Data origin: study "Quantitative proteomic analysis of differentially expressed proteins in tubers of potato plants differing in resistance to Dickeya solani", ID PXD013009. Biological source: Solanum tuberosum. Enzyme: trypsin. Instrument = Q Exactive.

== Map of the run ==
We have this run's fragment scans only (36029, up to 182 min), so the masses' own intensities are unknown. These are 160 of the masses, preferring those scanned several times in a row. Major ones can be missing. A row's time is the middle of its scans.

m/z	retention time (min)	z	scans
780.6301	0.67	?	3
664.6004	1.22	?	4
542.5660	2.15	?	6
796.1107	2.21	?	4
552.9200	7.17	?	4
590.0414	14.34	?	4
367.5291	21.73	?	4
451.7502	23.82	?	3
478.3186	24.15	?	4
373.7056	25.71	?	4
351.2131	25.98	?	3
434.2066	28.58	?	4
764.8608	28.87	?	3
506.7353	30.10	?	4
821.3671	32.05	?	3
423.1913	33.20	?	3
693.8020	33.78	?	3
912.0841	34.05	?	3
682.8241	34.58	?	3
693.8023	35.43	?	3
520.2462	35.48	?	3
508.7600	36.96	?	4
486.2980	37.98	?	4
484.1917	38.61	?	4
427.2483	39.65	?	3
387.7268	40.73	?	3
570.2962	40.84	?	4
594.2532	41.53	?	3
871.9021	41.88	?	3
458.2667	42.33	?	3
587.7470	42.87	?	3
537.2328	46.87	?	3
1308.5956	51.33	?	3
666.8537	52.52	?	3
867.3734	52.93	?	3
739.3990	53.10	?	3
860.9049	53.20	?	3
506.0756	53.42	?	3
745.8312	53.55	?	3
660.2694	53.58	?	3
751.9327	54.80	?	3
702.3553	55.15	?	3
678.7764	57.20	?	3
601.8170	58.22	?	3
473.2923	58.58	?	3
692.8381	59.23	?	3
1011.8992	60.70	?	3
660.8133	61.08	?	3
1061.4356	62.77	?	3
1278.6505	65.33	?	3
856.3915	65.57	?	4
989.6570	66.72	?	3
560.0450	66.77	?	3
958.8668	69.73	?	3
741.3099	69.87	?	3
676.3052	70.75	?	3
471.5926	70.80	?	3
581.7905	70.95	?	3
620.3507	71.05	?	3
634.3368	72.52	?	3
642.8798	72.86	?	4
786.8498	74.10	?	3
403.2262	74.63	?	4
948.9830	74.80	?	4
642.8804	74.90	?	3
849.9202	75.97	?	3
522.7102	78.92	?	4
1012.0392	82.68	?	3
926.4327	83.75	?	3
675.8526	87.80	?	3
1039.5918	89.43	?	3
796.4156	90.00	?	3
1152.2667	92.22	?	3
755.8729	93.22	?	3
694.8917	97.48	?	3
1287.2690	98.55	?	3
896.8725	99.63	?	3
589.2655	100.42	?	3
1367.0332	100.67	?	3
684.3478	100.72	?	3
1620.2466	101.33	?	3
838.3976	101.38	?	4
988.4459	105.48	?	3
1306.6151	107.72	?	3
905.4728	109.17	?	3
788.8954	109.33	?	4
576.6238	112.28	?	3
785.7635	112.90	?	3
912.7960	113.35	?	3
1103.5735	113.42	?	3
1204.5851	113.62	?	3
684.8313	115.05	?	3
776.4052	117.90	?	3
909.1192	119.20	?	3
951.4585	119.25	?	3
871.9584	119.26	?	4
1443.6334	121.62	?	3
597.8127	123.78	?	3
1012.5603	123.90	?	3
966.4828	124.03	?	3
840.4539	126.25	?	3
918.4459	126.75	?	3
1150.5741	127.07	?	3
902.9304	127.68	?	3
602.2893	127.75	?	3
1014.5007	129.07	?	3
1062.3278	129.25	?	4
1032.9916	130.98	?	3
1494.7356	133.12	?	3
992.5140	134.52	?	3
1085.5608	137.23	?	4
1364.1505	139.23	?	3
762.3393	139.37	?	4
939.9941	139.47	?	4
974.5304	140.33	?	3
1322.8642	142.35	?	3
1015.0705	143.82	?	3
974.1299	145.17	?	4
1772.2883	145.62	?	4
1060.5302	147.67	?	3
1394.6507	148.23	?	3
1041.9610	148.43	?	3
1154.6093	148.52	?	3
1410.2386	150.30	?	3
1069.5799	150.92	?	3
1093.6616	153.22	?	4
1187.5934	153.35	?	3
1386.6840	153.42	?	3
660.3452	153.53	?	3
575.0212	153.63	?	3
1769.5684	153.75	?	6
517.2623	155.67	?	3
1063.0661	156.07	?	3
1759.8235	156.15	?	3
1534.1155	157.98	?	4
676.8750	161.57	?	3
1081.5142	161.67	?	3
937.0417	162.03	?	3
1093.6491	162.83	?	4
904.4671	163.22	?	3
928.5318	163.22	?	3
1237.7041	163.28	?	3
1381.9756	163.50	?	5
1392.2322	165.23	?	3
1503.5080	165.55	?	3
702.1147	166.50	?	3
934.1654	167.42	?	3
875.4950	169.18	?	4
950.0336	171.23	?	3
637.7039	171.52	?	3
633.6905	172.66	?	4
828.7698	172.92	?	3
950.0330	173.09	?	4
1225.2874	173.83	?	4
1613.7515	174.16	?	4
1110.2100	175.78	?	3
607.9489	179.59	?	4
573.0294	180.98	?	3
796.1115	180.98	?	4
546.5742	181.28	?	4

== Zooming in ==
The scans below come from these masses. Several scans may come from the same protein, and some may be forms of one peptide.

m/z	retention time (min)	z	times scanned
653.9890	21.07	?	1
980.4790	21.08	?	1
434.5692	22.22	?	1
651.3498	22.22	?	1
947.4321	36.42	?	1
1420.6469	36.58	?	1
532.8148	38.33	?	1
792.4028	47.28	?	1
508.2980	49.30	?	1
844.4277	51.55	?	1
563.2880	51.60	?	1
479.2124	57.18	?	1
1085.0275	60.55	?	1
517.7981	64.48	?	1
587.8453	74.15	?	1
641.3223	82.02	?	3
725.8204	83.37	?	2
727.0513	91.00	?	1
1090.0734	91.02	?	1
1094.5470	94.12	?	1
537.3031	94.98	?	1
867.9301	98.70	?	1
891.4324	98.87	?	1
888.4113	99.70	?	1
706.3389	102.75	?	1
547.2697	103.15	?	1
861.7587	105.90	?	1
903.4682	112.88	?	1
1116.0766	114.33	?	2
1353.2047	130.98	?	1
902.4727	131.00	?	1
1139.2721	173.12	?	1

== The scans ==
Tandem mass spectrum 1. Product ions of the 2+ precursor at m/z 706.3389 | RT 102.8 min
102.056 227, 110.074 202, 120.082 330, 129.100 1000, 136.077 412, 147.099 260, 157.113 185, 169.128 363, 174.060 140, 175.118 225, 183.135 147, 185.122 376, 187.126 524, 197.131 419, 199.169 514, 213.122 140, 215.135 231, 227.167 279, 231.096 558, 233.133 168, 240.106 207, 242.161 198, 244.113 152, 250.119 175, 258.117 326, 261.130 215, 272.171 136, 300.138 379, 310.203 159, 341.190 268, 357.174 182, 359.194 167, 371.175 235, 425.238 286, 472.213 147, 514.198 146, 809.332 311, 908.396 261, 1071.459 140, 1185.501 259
Peptide matches:
* ILNYVNELC[+45.9877]ER 0.90
What each peak is:
- 136.077: imm. Y
- 809.332: y6
- 908.396: y7
- 1185.501: y9
- 102.056: imm. E
- 175.118: y1
- 1071.459: y8

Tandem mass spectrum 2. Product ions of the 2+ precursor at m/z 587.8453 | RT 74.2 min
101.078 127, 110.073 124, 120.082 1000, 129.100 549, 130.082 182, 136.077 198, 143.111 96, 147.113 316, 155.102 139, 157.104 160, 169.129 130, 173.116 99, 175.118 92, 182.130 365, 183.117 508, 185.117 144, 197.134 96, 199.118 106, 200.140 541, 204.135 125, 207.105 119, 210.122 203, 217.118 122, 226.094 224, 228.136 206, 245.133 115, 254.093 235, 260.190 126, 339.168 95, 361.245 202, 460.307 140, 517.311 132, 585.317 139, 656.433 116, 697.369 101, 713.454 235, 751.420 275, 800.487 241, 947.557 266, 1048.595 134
Peptide matches:
* QVFSGPVVTLK 0.99
What each peak is:
- 120.082: imm. F
- 200.140: a2
- 147.113: y1
- 947.557: y9
- 800.487: y8
- 713.454: y7
- 228.136: b2
- 210.122: b2-H2O
- 361.245: y3
- 656.433: y6
- 697.369: b7-H2O

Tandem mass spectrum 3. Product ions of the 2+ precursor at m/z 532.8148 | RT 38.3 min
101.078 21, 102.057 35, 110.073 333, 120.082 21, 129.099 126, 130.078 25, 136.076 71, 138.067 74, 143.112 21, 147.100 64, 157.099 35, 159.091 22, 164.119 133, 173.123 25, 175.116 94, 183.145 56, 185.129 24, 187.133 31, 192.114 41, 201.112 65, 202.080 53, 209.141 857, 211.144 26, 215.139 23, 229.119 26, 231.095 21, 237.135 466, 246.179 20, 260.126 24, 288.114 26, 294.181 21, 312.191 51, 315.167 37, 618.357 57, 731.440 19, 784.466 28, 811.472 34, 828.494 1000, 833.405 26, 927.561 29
Peptide matches:
* HVPITIAGTR 0.99
What each peak is:
- 828.494: y8
- 209.141: a2
- 237.135: b2
- 110.073: imm. H
- 175.116: y1
- 618.357: y6
- 312.191: internal-PIT
- 811.472: y8-NH3
- 927.561: y9
- 211.144: internal-PI
- 185.129: internal-IA
- 215.139: internal-IT
- 294.181: internal-PIT-H2O
- 731.440: y7

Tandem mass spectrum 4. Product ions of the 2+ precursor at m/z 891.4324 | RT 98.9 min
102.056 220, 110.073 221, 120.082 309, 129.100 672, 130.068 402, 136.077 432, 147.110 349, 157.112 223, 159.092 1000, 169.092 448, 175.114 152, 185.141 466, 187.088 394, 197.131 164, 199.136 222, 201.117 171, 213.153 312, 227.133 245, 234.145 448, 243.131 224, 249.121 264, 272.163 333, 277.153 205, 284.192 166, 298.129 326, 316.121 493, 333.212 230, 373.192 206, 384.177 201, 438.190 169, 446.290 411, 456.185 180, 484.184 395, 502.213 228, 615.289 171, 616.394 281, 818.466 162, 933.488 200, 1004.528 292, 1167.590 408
Peptide matches:
* EGEWLYADSDGILVSK 0.99
What each peak is:
- 159.092: imm. W
- 234.145: y2
- 136.077: imm. Y
- 446.290: y4
- 1167.590: y11
- 484.184: b4-H2O
- 147.110: y1
- 1004.528: y10
- 616.394: y6
- 333.212: y3
- 102.056: a1
- 277.153: internal-LY
- 933.488: y9
- 615.289: b5
- 818.466: y8

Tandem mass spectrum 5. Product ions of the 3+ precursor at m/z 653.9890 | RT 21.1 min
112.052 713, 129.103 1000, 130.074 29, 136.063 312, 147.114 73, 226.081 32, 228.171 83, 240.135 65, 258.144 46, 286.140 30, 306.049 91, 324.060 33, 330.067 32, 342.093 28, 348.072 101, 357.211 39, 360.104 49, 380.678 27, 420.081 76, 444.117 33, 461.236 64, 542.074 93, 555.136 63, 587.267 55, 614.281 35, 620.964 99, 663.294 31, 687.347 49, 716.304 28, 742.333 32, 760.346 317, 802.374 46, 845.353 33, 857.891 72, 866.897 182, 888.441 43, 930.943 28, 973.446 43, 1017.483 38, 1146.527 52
Peptide matches:
* VKEDDVKEEKPSDNAEK 0.99
What each peak is:
- 129.103: y1-H2O
- 760.346: y7
- 866.897: y15²⁺
- 620.964: y16³⁺
- 228.171: b2
- 147.114: y1
- 857.891: y15-H2O²⁺
- 461.236: y4
- 587.267: b5
- 1146.527: y10
- 360.104: internal-EDD
- 687.347: y12²⁺
- 802.374: y14²⁺
- 258.144: y2-H2O
- 888.441: y8
- 357.211: b3
- 1017.483: y9
- 742.333: y7-H2O
- 663.294: y6
- 342.093: internal-EDD-H2O
- 930.943: y16²⁺
- 380.678: y7²⁺

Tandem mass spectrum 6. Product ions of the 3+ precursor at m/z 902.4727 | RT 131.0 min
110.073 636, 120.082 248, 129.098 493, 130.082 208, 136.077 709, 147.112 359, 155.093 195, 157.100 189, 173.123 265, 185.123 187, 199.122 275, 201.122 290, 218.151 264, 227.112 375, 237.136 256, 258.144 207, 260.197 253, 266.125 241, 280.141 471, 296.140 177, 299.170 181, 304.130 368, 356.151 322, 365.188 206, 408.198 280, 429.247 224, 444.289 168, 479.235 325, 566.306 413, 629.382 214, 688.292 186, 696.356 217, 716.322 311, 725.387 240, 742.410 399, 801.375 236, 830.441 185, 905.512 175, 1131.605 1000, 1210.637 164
Peptide matches:
* AGATTLNIPDTVGYTVPEEFGQLIAK 0.60
* anything else 0.40
What each peak is:
- 1131.605: y10
- 136.077: imm. Y
- 566.306: y10²⁺
- 742.410: b8
- 147.112: y1
- 201.122: y2-NH3
- 218.151: y2
- 120.082: imm. F
- 725.387: b8-NH3
- 258.144: internal-TVG
- 688.292: internal-PEEFGQ
- 299.170: internal-GQL
- 905.512: y8

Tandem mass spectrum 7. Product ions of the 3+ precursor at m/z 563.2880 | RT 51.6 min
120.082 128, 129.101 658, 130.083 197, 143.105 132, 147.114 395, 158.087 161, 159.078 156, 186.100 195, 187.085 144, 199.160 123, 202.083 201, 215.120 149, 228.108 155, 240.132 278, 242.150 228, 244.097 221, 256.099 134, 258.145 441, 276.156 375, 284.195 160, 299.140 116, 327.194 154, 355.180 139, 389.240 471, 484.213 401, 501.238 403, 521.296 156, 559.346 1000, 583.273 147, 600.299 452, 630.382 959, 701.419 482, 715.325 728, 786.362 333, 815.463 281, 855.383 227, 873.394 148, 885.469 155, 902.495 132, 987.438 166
Peptide matches:
* KEENVDASNAAGLLEK 0.99
What each peak is:
- 559.346: y5
- 630.382: y6
- 715.325: b6
- 129.101: y1-H2O
- 701.419: y7
- 389.240: y3
- 600.299: b5
- 258.145: b2
- 147.114: y1
- 276.156: y2
- 786.362: b7
- 815.463: y8
- 240.132: b2-H2O
- 242.150: internal-AGL
- 855.383: b8-H2O
- 202.083: internal-SN
- 987.438: b9
- 284.195: internal-GLL
- 159.078: internal-AS
- 885.469: y9-NH3
- 873.394: b8
- 583.273: b5-NH3
- 902.495: y9

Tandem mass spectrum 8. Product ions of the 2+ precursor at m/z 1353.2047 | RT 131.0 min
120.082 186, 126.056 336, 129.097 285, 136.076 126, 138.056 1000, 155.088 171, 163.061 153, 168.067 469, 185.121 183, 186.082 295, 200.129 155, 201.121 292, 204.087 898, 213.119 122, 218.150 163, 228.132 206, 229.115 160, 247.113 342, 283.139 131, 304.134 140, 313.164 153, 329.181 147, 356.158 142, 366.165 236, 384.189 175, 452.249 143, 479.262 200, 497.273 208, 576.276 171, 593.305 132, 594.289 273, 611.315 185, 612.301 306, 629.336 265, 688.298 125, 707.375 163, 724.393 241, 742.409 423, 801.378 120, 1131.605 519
Peptide matches:
* AGATTLNIPDTVGYTVPEEFGQLIAK 0.60
* anything else 0.40
What each peak is:
- 1131.605: y10
- 742.409: b8
- 612.301: b7-NH3
- 201.121: y2-NH3
- 629.336: b7
- 724.393: b8-H2O
- 497.273: b6-H2O
- 120.082: imm. F
- 611.315: b7-H2O
- 384.189: b5-H2O
- 218.150: y2
- 329.181: internal-TLN
- 283.139: b4-H2O
- 136.076: imm. Y
- 688.298: internal-PEEFGQ

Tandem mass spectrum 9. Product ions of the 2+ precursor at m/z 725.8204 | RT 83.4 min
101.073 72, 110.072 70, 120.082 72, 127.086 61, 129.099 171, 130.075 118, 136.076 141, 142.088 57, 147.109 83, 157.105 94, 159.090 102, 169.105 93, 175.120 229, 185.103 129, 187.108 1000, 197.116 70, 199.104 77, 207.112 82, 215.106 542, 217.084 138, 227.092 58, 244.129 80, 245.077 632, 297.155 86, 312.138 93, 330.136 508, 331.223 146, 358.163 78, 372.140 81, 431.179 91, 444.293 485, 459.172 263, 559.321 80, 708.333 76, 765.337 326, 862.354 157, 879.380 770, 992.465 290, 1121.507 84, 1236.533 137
Peptide matches:
* DVDEINGC[+45.9877]DIGVR 0.99
What each peak is:
- 187.108: a2
- 879.380: y8
- 245.077: internal-DE
- 444.293: y4
- 765.337: y7
- 992.465: y9
- 459.172: b4
- 175.120: y1
- 862.354: y8-NH3
- 217.084: internal-DE-CO
- 1236.533: y11
- 431.179: a4
- 1121.507: y10
- 559.321: y5
- 358.163: internal-DEI

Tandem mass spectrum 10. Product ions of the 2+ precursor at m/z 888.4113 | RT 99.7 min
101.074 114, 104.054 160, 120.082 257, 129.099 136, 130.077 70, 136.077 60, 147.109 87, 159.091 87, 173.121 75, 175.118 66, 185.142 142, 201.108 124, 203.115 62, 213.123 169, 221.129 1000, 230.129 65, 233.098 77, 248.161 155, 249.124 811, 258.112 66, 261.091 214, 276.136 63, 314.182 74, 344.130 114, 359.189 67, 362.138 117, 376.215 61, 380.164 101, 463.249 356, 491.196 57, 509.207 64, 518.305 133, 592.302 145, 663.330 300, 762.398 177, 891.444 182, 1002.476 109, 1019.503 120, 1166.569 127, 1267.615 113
Peptide matches:
* TFMETFQEVAESQTK 0.99
What each peak is:
- 221.129: a2
- 249.124: b2
- 463.249: y4
- 663.330: y6
- 120.082: imm. F
- 261.091: internal-ME
- 891.444: y8
- 762.398: y7
- 104.054: imm. M
- 248.161: y2
- 1166.569: y10
- 1019.503: y9
- 362.138: internal-MET
- 344.130: internal-MET-H2O
- 1267.615: y11
- 1002.476: y9-NH3
- 380.164: b3
- 359.189: y3-NH3
- 509.207: b4
- 276.136: internal-FQ
- 376.215: y3
- 491.196: b4-H2O

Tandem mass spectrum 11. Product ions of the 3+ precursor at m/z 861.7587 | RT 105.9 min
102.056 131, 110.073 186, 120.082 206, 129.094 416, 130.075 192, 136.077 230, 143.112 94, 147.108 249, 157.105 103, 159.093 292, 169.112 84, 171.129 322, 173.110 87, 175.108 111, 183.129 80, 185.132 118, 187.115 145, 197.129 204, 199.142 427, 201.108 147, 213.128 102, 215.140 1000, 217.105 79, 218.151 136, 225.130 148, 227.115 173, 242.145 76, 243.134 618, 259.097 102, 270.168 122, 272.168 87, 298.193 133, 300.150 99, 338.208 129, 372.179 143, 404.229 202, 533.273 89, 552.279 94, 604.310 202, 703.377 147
Peptide matches:
* EILEELENHQQSTDTLVAEWAK 0.90
What each peak is:
- 215.140: a2
- 243.134: b2
- 159.093: imm. W
- 404.229: y3
- 604.310: y5
- 110.073: imm. H
- 703.377: y6
- 372.179: internal-LEE
- 218.151: y2
- 102.056: a1
- 338.208: b3-H2O
- 533.273: y4

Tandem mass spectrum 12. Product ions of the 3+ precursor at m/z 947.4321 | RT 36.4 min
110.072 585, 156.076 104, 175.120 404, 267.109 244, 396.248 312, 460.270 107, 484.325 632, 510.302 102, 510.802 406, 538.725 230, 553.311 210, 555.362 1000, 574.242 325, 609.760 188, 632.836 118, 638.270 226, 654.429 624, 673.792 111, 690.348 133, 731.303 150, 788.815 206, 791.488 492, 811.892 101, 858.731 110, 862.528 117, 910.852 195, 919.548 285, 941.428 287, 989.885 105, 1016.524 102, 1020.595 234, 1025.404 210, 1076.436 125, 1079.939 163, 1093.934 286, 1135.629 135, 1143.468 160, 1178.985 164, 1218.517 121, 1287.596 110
Peptide matches:
* HEHREEEEAAGADDEDTGAHVAPIVR 0.99
What each peak is:
- 555.362: y5
- 484.325: y4
- 654.429: y6
- 110.072: imm. H
- 791.488: y7
- 510.802: y10²⁺
- 175.120: y1
- 574.242: b9²⁺
- 396.248: y7²⁺
- 941.428: parent-H2O³⁺
- 1093.934: b20²⁺
- 919.548: y9
- 267.109: b2
- 1020.595: y10
- 538.725: b8²⁺
- 638.270: b11²⁺
- 1025.404: b19²⁺
- 788.815: b14²⁺
- 910.852: b16²⁺
- 609.760: b10²⁺
- 1178.985: b22²⁺
- 1143.468: b21²⁺
- 731.303: b13²⁺
- 1135.629: y11
- 690.348: y13²⁺
- 1076.436: b8
- 1218.517: b10
- 632.836: y12²⁺
- 862.528: y8
- 673.792: b12²⁺
- 1287.596: y24²⁺
- 858.731: y24³⁺
- 989.885: b18²⁺
- 811.892: y16²⁺

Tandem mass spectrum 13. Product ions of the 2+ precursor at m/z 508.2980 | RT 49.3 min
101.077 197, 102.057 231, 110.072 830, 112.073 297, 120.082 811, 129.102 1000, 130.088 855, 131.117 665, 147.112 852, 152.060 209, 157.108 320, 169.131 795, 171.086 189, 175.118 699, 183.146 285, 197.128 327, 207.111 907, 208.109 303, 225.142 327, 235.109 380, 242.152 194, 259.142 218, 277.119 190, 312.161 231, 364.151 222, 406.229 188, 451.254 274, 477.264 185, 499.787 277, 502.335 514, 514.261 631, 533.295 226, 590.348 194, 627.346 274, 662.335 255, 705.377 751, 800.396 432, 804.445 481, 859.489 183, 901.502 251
Peptide matches:
* RIEDLITR 0.90
What each peak is:
- 175.118: y1
- 514.261: b4
- 502.335: y4
- 157.108: y1-H2O
- 499.787: parent-NH3²⁺
- 627.346: b5
- 259.142: y2-NH3
- 859.489: y7

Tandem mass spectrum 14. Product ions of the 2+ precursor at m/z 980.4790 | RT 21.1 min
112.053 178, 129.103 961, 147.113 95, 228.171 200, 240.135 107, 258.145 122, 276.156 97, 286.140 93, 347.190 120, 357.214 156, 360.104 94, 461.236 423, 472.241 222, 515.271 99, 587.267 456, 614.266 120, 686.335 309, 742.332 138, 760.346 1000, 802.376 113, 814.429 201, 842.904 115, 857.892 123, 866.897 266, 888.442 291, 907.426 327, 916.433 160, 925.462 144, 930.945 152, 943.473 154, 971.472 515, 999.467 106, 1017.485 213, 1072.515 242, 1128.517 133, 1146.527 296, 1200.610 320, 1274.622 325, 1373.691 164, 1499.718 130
Same neutral mass as scan 5, at another charge and at about the same time. The peaks in common include scan 5's y4, y7, y8, y9, y10, y14²⁺, y15²⁺ and y16²⁺.
Peptide matches:
* VKEDDVKEEKPSDNAEK 0.99
What each peak is:
- 760.346: y7
- 129.103: y1-H2O
- 971.472: parent-H2O²⁺
- 587.267: b5
- 461.236: y4
- 907.426: b16²⁺
- 1274.622: y11
- 1200.610: b10
- 686.335: b6
- 1146.527: y10
- 888.442: y8
- 866.897: y15²⁺
- 1072.515: b9
- 472.241: b4
- 1017.485: y9
- 814.429: b7
- 228.171: b2
- 1373.691: y12
- 357.214: b3
- 943.473: b8
- 930.945: y16²⁺
- 925.462: b8-H2O
- 742.332: y7-H2O
- 1128.517: y10-H2O
- 1499.718: b13
- 857.892: y15-H2O²⁺
- 258.145: y2-H2O
- 347.190: y3
- 842.904: b15²⁺
- 802.376: y14²⁺
- 999.467: y9-H2O
- 276.156: y2
- 147.113: y1
- 360.104: internal-EDD

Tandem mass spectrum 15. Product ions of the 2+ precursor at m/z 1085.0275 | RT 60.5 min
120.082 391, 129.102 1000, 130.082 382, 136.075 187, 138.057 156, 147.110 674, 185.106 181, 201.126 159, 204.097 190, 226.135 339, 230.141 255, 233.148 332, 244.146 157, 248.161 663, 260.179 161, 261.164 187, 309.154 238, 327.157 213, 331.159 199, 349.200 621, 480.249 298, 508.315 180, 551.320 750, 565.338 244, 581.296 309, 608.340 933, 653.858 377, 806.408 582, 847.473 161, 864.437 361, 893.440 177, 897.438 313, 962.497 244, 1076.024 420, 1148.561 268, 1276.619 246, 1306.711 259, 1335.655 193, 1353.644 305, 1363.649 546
Peptide matches:
* IFDTTLRDGEQSPGATMTTK 0.99
What each peak is:
- 129.102: y1-H2O
- 147.110: y1
- 248.161: y2
- 806.408: y8
- 1363.649: b12
- 1076.024: parent-H2O²⁺
- 120.082: imm. F
- 897.438: y17²⁺
- 581.296: y5
- 480.249: y4
- 1148.561: b10
- 1276.619: b11
- 962.497: b8
- 1335.655: a12
- 893.440: y9
- 847.473: b7

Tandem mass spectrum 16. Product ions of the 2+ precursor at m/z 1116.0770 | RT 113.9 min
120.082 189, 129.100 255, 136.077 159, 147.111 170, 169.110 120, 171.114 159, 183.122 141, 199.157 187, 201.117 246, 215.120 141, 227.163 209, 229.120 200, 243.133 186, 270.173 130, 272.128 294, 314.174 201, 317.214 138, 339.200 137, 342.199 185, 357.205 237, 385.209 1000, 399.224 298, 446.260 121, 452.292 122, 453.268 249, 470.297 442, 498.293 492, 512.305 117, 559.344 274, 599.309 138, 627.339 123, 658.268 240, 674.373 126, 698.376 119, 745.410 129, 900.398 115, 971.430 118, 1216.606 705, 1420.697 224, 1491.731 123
Peptide matches:
* LGVDIIEAGFPASSEADLEAVK 0.99
What each peak is:
- 385.209: b4
- 1216.606: y12
- 498.293: b5
- 470.297: a5
- 559.344: y5
- 1420.697: y14
- 314.174: internal-IEA
- 229.120: internal-DI
- 120.082: imm. F
- 243.133: internal-IE
- 147.111: y1
- 171.114: b2
- 745.410: y7
- 674.373: y6
- 1491.731: y15
- 446.260: y4

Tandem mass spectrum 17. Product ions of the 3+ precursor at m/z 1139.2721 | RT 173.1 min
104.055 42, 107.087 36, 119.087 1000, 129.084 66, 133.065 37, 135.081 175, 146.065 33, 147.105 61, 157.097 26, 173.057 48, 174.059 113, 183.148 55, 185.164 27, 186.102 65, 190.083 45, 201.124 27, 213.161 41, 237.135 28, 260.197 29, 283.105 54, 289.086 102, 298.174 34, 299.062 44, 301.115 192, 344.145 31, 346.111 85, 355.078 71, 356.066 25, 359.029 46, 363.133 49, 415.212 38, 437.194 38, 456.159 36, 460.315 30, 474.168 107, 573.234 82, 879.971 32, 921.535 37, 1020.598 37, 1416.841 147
Peptide matches:
* [+42.0106]-MDGQVGDGSILVLVEDVMVPISVVYNAISILK 0.90
What each peak is:
- 301.115: internal-DGQ
- 1416.841: y13
- 174.059: b1
- 474.168: b4
- 289.086: b2
- 346.111: b3
- 573.234: b5
- 104.055: imm. M
- 921.535: y8
- 1020.598: y9
- 456.159: b4-H2O
- 146.065: a1
- 344.145: internal-VED
- 460.315: y4
- 260.197: y2

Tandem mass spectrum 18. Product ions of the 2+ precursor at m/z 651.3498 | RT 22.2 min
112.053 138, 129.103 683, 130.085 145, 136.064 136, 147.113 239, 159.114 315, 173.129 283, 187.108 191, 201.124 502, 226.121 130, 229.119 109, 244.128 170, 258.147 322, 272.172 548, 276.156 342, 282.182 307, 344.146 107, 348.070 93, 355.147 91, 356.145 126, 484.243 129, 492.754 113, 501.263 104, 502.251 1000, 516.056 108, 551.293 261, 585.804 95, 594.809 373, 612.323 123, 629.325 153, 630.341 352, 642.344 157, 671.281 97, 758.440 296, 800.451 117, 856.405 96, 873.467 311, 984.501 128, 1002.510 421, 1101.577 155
Peptide matches:
* LSVEDKKPEEK 0.99
What each peak is:
- 502.251: y4
- 129.103: y1-H2O
- 201.124: b2
- 1002.510: y8
- 594.809: y10²⁺
- 630.341: y5
- 276.156: y2
- 258.147: y2-H2O
- 159.114: internal-SV-CO
- 873.467: y7
- 282.182: b3-H2O
- 758.440: y6
- 173.129: a2
- 551.293: y9²⁺
- 147.113: y1
- 187.108: internal-SV
- 244.128: internal-DK
- 642.344: parent-H2O²⁺
- 1101.577: y9
- 130.085: y1-NH3
- 484.243: y4-H2O
- 984.501: y8-H2O
- 356.145: internal-PEE
- 800.451: b7
- 492.754: y8-H2O²⁺
- 229.119: internal-VE
- 344.146: internal-VED
- 501.263: internal-EDKK
- 585.804: y10-H2O²⁺

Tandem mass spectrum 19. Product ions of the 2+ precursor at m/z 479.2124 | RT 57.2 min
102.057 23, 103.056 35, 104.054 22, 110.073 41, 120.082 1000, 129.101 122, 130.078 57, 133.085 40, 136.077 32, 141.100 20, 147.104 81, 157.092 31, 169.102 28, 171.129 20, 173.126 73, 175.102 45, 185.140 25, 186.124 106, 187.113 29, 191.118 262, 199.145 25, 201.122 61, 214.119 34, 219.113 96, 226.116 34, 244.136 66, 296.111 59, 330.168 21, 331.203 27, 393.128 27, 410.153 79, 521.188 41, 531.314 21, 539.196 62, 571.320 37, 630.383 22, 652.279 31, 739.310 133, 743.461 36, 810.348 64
Peptide matches:
* FASLENC[+45.9877]K 0.99
What each peak is:
- 120.082: imm. F
- 191.118: a2
- 739.310: y6
- 129.101: y1-H2O
- 219.113: b2
- 410.153: y3
- 810.348: y7
- 539.196: y4
- 201.122: internal-SL
- 296.111: y2
- 521.188: y4-H2O
- 652.279: y5
- 393.128: y3-NH3
- 330.168: internal-SLE

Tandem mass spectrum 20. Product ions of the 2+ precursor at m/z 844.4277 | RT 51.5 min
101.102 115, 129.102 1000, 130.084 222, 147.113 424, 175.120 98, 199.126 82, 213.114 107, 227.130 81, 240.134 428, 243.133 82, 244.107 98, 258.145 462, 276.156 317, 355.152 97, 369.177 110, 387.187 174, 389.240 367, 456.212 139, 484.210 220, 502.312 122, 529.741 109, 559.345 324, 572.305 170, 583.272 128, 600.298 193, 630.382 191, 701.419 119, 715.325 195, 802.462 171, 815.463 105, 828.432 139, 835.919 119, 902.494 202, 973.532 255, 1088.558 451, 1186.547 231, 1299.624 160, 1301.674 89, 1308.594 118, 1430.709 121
The same neutral mass as scan 7, at another charge and at about the same time. The peaks in common include that scan's y1, y2, y3, y5, y6, y7, y8 and y9.
Peptide matches:
* KEENVDASNAAGLLEK 0.99
What each peak is:
- 129.102: y1-H2O
- 258.145: b2
- 1088.558: y11
- 240.134: b2-H2O
- 147.113: y1
- 389.240: y3
- 559.345: y5
- 276.156: y2
- 973.532: y10
- 130.084: y1-NH3
- 902.494: y9
- 715.325: b6
- 600.298: b5
- 630.382: y6
- 387.187: b3
- 572.305: a5
- 1299.624: b13
- 583.272: b5-NH3
- 1430.709: y14
- 701.419: y7
- 835.919: parent-NH3²⁺
- 369.177: b3-H2O
- 529.741: b10²⁺
- 815.463: y8
- 1301.674: y13
- 243.133: internal-LE

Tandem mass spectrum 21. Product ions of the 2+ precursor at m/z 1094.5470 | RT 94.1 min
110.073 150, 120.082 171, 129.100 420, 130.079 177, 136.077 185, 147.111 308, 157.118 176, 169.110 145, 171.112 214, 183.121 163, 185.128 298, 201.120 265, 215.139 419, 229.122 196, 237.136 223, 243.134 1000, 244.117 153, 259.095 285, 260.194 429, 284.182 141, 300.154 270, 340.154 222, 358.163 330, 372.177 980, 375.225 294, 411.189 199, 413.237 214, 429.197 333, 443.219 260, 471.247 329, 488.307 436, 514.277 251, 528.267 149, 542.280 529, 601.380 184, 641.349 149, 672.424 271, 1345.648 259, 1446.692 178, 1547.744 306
Peptide matches:
* LEEVAVTTGEENEDAILDLK 0.99
What each peak is:
- 243.134: b2
- 372.177: b3
- 542.280: b5
- 488.307: y4
- 260.194: y2
- 129.100: y1-H2O
- 215.139: a2
- 429.197: internal-EEVA
- 358.163: internal-EEV
- 471.247: b4
- 147.111: y1
- 1547.744: y14
- 185.128: internal-AI
- 375.225: y3
- 672.424: y6
- 300.154: internal-EVA
- 1345.648: y12
- 171.112: internal-VA
- 413.237: internal-DAIL
- 601.380: y5
- 1446.692: y13
- 641.349: b6

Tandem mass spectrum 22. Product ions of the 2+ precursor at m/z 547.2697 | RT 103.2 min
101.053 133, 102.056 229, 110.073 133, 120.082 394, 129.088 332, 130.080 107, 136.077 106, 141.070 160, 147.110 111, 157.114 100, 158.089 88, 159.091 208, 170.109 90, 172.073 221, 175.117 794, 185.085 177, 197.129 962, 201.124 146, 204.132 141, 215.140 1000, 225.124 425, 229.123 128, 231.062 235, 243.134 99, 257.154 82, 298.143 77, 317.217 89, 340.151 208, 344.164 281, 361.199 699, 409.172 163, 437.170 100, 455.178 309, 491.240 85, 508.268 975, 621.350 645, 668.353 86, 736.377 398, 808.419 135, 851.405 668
Peptide matches:
* ELDDLFWR 0.99
What each peak is:
- 215.140: a2
- 508.268: y3
- 175.117: y1
- 361.199: y2
- 851.405: y6
- 621.350: y4
- 225.124: b2-H2O
- 736.377: y5
- 120.082: imm. F
- 455.178: b4-H2O
- 231.062: internal-DD
- 102.056: a1
- 159.091: imm. W
- 340.151: b3-H2O
- 243.134: b2
- 491.240: y3-NH3

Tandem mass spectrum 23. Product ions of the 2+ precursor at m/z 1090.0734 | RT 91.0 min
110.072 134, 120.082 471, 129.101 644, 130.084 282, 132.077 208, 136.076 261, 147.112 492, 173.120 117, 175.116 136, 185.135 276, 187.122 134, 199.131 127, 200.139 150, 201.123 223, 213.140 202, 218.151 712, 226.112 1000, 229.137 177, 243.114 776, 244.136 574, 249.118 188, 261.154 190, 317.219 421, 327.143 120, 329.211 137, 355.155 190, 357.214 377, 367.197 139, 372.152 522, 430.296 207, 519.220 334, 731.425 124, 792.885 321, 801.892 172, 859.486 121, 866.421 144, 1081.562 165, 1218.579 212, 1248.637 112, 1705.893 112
Peptide matches:
* NQEFIEATREPSVTFLVAK 0.90
What each peak is:
- 218.151: y2
- 129.101: y1-H2O
- 372.152: b3
- 147.112: y1
- 120.082: imm. F
- 317.219: y3
- 519.220: b4
- 792.885: b14-H2O²⁺
- 130.084: y1-NH3
- 201.123: y2-NH3
- 1218.579: b10
- 801.892: b14²⁺
- 1081.562: parent-NH3²⁺
- 200.139: y2-H2O
- 866.421: b15-H2O²⁺

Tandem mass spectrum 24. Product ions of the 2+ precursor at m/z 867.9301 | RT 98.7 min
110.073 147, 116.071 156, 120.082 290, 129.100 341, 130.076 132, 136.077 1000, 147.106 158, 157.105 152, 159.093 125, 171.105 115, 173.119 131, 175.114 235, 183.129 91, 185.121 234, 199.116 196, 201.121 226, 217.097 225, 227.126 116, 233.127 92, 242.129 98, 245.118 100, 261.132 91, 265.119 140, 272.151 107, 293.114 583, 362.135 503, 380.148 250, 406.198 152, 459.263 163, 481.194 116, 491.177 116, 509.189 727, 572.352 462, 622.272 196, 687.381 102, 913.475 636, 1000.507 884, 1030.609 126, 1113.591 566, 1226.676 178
Peptide matches:
* DTYEIISPEDIGLNR 0.99
What each peak is:
- 136.077: imm. Y
- 1000.507: y9
- 509.189: b4
- 913.475: y8
- 293.114: internal-YE
- 1113.591: y10
- 362.135: b3-H2O
- 572.352: y5
- 380.148: b3
- 622.272: b5
- 1226.676: y11
- 406.198: internal-YEI
- 265.119: internal-TY
- 481.194: a4
- 491.177: b4-H2O
- 687.381: y6

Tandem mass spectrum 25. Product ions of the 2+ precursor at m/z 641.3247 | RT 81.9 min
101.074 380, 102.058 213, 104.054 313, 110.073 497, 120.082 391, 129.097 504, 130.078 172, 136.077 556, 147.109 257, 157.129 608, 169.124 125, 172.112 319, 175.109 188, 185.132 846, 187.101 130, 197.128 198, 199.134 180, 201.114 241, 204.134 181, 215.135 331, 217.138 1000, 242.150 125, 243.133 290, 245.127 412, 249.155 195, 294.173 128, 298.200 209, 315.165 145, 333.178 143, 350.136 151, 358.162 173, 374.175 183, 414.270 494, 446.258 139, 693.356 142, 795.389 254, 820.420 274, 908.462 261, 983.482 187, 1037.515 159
Peptide matches:
* MLELGYEIEGK 0.99
What each peak is:
- 217.138: a2
- 136.077: imm. Y
- 104.054: imm. M
- 795.389: y7
- 374.175: b3
- 204.134: y2
- 1037.515: y9
- 350.136: internal-GYE
- 315.165: y3-H2O
- 333.178: y3
- 446.258: y4

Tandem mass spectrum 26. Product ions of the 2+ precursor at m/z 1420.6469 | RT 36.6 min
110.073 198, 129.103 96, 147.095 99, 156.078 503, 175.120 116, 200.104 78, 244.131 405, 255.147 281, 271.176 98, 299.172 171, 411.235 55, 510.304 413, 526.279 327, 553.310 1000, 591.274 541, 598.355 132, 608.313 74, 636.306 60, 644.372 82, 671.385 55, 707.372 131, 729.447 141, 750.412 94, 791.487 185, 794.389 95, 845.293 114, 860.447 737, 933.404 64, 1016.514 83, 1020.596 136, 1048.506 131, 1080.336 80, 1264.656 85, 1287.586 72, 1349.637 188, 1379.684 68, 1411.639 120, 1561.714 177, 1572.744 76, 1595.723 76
Same neutral mass as scan 12, in a different charge state and at about the same time. Recurring here: that scan's y1, y7, y10 and y24²⁺.
Peptide matches:
* HEHREEEEAAGADDEDTGAHVAPIVR 0.60
* anything else 0.40
What each peak is:
- 110.073: imm. H
- 791.487: y7
- 1020.596: y10
- 1411.639: parent-H2O²⁺
- 175.120: y1
- 1264.656: y12
- 1287.586: y24²⁺
- 1379.684: y13

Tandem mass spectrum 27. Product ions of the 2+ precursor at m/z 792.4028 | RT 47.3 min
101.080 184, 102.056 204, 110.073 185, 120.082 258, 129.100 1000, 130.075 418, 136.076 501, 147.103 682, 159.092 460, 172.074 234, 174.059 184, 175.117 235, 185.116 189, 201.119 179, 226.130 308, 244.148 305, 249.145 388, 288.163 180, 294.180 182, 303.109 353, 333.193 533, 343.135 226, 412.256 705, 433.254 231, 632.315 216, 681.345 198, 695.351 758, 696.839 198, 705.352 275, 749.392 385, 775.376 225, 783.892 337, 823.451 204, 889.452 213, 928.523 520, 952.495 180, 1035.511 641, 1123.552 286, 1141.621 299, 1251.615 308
Peptide matches:
* LYRFDKEGNQWK 0.99
What each peak is:
- 695.351: b5
- 333.193: y2
- 136.076: imm. Y
- 159.092: imm. W
- 783.892: parent-NH3²⁺
- 1251.615: b10
- 1123.552: b9
- 120.082: imm. F
- 433.254: b3
- 632.315: y5
- 889.452: y7
- 102.056: imm. E
- 823.451: b6
- 952.495: b7

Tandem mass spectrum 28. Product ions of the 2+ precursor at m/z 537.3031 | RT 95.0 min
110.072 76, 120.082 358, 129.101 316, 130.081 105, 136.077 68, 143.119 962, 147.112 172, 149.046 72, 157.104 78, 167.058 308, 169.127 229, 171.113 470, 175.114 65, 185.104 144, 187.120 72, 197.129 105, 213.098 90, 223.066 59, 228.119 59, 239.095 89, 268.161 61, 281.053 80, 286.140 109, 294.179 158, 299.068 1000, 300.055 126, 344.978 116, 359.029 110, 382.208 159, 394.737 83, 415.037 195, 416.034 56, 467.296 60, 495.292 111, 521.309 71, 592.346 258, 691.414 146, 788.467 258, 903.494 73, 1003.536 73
Peptide matches:
* GLDPVANIFK 0.99
What each peak is:
- 143.119: a2
- 171.113: b2
- 120.082: imm. F
- 129.101: y1-H2O
- 592.346: y5
- 788.467: y7
- 147.112: y1
- 382.208: internal-PVAN
- 294.179: y2
- 691.414: y6
- 495.292: internal-PVANI
- 286.140: b3
- 197.129: internal-PV
- 394.737: y7²⁺
- 903.494: y8
- 521.309: y4

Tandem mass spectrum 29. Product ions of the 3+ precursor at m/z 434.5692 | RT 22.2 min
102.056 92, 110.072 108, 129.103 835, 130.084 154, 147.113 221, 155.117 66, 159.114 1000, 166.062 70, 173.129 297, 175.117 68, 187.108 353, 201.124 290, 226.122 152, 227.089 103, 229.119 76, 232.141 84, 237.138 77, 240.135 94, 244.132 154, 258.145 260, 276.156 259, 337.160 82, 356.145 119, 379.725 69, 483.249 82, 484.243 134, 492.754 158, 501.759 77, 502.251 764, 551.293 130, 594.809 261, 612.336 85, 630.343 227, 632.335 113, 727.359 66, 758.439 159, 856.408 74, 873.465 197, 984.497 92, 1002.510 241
The same neutral mass as scan 18, in a different charge state and at about the same time. The peaks in common include scan 18's y2, y4, y5, y6, y7, y8, y9²⁺ and y10²⁺.
Peptide matches:
* LSVEDKKPEEK 0.99
What each peak is:
- 159.114: internal-SV-CO
- 129.103: y1-H2O
- 502.251: y4
- 187.108: internal-SV
- 173.129: a2
- 201.124: b2
- 594.809: y10²⁺
- 258.145: y2-H2O
- 276.156: y2
- 1002.510: y8
- 630.343: y5
- 147.113: y1
- 873.465: y7
- 758.439: y6
- 492.754: y8-H2O²⁺
- 130.084: y1-NH3
- 244.132: internal-DK
- 484.243: y4-H2O
- 551.293: y9²⁺
- 356.145: internal-PEE
- 984.497: y8-H2O
- 102.056: imm. E
- 612.336: y5-H2O
- 501.759: y8²⁺
- 229.119: internal-VE
- 379.725: y6²⁺

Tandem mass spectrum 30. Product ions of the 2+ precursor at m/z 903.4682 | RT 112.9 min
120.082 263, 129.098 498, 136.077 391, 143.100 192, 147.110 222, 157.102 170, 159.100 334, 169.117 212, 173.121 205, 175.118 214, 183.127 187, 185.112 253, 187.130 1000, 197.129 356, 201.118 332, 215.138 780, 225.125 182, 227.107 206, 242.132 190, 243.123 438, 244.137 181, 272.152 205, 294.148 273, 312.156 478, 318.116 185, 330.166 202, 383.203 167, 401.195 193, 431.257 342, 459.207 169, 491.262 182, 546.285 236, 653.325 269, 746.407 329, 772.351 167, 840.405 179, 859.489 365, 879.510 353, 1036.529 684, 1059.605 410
Peptide matches:
* EISVGNAVPVWYNMVK 0.90
What each peak is:
- 215.138: a2
- 1036.529: y8
- 312.156: b3-H2O
- 136.077: imm. Y
- 653.325: b7-H2O
- 147.110: y1
- 330.166: b3
- 225.125: b2-H2O
- 491.262: y4
- 840.405: y6

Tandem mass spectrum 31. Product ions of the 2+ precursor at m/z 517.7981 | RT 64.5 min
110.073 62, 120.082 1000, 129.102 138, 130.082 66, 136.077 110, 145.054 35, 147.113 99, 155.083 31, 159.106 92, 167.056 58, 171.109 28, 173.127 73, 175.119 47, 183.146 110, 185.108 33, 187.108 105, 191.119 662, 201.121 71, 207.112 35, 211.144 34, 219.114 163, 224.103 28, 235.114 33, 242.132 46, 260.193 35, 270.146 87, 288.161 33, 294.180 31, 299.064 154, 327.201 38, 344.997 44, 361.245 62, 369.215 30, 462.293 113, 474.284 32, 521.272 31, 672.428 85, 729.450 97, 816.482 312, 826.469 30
Peptide matches:
* AFSGPITTLK 0.99
What each peak is:
- 120.082: imm. F
- 191.119: a2
- 816.482: y8
- 219.114: b2
- 129.102: y1-H2O
- 462.293: y4
- 147.113: y1
- 729.450: y7
- 672.428: y6
- 361.245: y3
- 211.144: internal-PI
- 155.083: internal-GP
- 369.215: internal-GPIT

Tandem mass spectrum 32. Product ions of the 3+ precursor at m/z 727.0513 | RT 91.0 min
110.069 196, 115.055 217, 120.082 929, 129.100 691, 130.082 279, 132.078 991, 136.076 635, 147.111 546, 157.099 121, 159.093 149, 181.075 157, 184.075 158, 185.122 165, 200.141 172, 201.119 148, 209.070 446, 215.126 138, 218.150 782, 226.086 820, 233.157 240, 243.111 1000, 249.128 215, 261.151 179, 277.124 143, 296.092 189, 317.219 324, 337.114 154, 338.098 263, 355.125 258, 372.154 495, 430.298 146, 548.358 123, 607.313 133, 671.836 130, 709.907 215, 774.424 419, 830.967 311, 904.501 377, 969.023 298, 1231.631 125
Same neutral mass as scan 23, in a different charge state and at about the same time. The peaks in common include scan 23's b3, y1, y2 and y3.
Peptide matches:
* NQEFIEATREPSVTFLVAK 0.99
What each peak is:
- 243.111: b2
- 120.082: imm. F
- 218.150: y2
- 147.111: y1
- 372.154: b3
- 774.424: y14²⁺
- 904.501: y16²⁺
- 317.219: y3
- 830.967: y15²⁺
- 969.023: y17²⁺
- 355.125: b3-NH3
- 709.907: y13²⁺
- 200.141: y2-H2O
- 430.298: y4

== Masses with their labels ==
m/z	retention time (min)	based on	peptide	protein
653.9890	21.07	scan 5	VKEDDVKEEKPSDNAEK	RanBD1 domain-containing protein (A0ABQ7UKK6)
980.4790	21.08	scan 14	VKEDDVKEEKPSDNAEK	RanBD1 domain-containing protein (A0ABQ7UKK6)
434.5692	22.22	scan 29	LSVEDKKPEEK	RanBD1 domain-containing protein (A0ABQ7UKK6)
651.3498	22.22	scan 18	LSVEDKKPEEK	RanBD1 domain-containing protein (A0ABQ7UKK6)
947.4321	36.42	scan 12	HEHREEEEAAGADDEDTGAHVAPIVR	RanBD1 domain-containing protein (A0ABQ7UKK6)
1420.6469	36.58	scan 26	HEHREEEEAAGADDEDTGAHVAPIVR (uncertain)	RanBD1 domain-containing protein (A0ABQ7UKK6), if the peptide is right
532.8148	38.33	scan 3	HVPITIAGTR	4-hydroxy-4-methyl-2-oxoglutarate aldolase (A0ABQ7UYQ7)
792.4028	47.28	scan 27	LYRFDKEGNQWK	RanBD1 domain-containing protein (A0ABQ7UKK6)
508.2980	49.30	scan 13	RIEDLITR	Cullin family profile domain-containing protein (A0ABQ7WMJ2)
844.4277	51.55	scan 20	KEENVDASNAAGLLEK	RanBD1 domain-containing protein (A0ABQ7UKK6)
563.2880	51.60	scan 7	KEENVDASNAAGLLEK	RanBD1 domain-containing protein (A0ABQ7UKK6)
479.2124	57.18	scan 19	FASLENC[+45.9877]K	RanBD1 domain-containing protein (A0ABQ7UKK6)
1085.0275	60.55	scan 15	IFDTTLRDGEQSPGATMTTK	2-isopropylmalate synthase (A0ABQ7UML2)
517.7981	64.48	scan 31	AFSGPITTLK	a variant or close relative of 4-hydroxy-4-methyl-2-oxoglutarate aldolase (A0ABQ7UYQ7)
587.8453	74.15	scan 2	QVFSGPVVTLK	4-hydroxy-4-methyl-2-oxoglutarate aldolase (A0ABQ7UYQ7)
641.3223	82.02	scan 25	MLELGYEIEGK	2-isopropylmalate synthase (A0ABQ7UML2)
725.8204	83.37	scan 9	DVDEINGC[+45.9877]DIGVR	4-hydroxy-4-methyl-2-oxoglutarate aldolase (A0ABQ7UYQ7)
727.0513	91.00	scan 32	NQEFIEATREPSVTFLVAK	Aspartic proteinase (A0ABQ7VUY3)
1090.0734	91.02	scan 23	NQEFIEATREPSVTFLVAK	Aspartic proteinase (A0ABQ7VUY3)
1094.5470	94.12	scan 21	LEEVAVTTGEENEDAILDLK	RanBD1 domain-containing protein (A0ABQ7UKK6)
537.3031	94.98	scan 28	GLDPVANIFK	Cullin family profile domain-containing protein (A0ABQ7WMJ2)
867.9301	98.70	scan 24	DTYEIISPEDIGLNR	2-isopropylmalate synthase (A0ABQ7UML2)
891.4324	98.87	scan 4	EGEWLYADSDGILVSK	a variant or close relative of 4-hydroxy-4-methyl-2-oxoglutarate aldolase (A0ABQ7UYQ7)
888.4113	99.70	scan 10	TFMETFQEVAESQTK	RanBD1 domain-containing protein (A0ABQ7UKK6)
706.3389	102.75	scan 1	ILNYVNELC[+45.9877]ER	Aspartic proteinase (A0ABQ7VUY3)
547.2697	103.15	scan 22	ELDDLFWR	2-isopropylmalate synthase (A0ABQ7UML2)
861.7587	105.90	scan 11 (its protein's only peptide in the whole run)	EILEELENHQQSTDTLVAEWAK	3-hydroxyisobutyryl-CoA hydrolase (A0ABQ7UWZ0) (rests on one peptide)
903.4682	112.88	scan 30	EISVGNAVPVWYNMVK	Aspartic proteinase (A0ABQ7VUY3)
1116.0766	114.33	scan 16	LGVDIIEAGFPASSEADLEAVK	2-isopropylmalate synthase (A0ABQ7UML2)
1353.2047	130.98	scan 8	AGATTLNIPDTVGYTVPEEFGQLIAK (uncertain)	2-isopropylmalate synthase (A0ABQ7UML2), if the peptide is right
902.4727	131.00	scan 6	AGATTLNIPDTVGYTVPEEFGQLIAK (uncertain)	2-isopropylmalate synthase (A0ABQ7UML2), if the peptide is right
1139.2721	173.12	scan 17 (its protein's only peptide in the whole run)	[+42.0106]-MDGQVGDGSILVLVEDVMVPISVVYNAISILK	Anamorsin homolog (M1A4M8) (rests on one peptide)

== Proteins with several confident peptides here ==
- Scans 1, 23, 30 and 32: 3 peptides of Aspartic proteinase (KY290_016066, A0ABQ7VUY3). These scans cover residues 173-191, 202-217 and 408-418 of its 511 residues.
- Scans 2, 3, 4, 9 and 31: 5 peptides of 4-hydroxy-4-methyl-2-oxoglutarate aldolase (KY290_020440, A0ABQ7UYQ7) or of its close relatives.
- Scans 5, 7, 10, 12, 14, 18, 19, 20, 21, 27 and 29: 8 peptides of RanBD1 domain-containing protein (KY290_029378, A0ABQ7UKK6). These scans cover residues 8-53, 56-67, 140-189 and 198-214 of its 221 residues. Scan 26 may belong here too.
- Scans 13 and 28: 2 peptides of Cullin family profile domain-containing protein (KY290_001541, A0ABQ7WMJ2). These scans cover residues 348-357 and 769-776 of its 793 residues.
- Scans 15, 16, 22, 24 and 25: 5 peptides of 2-isopropylmalate synthase (KY290_030075, A0ABQ7UML2). These scans cover residues 73-92, 104-125, 386-400 and 421-439 of its 612 residues. Scans 6 and 8 may belong here too.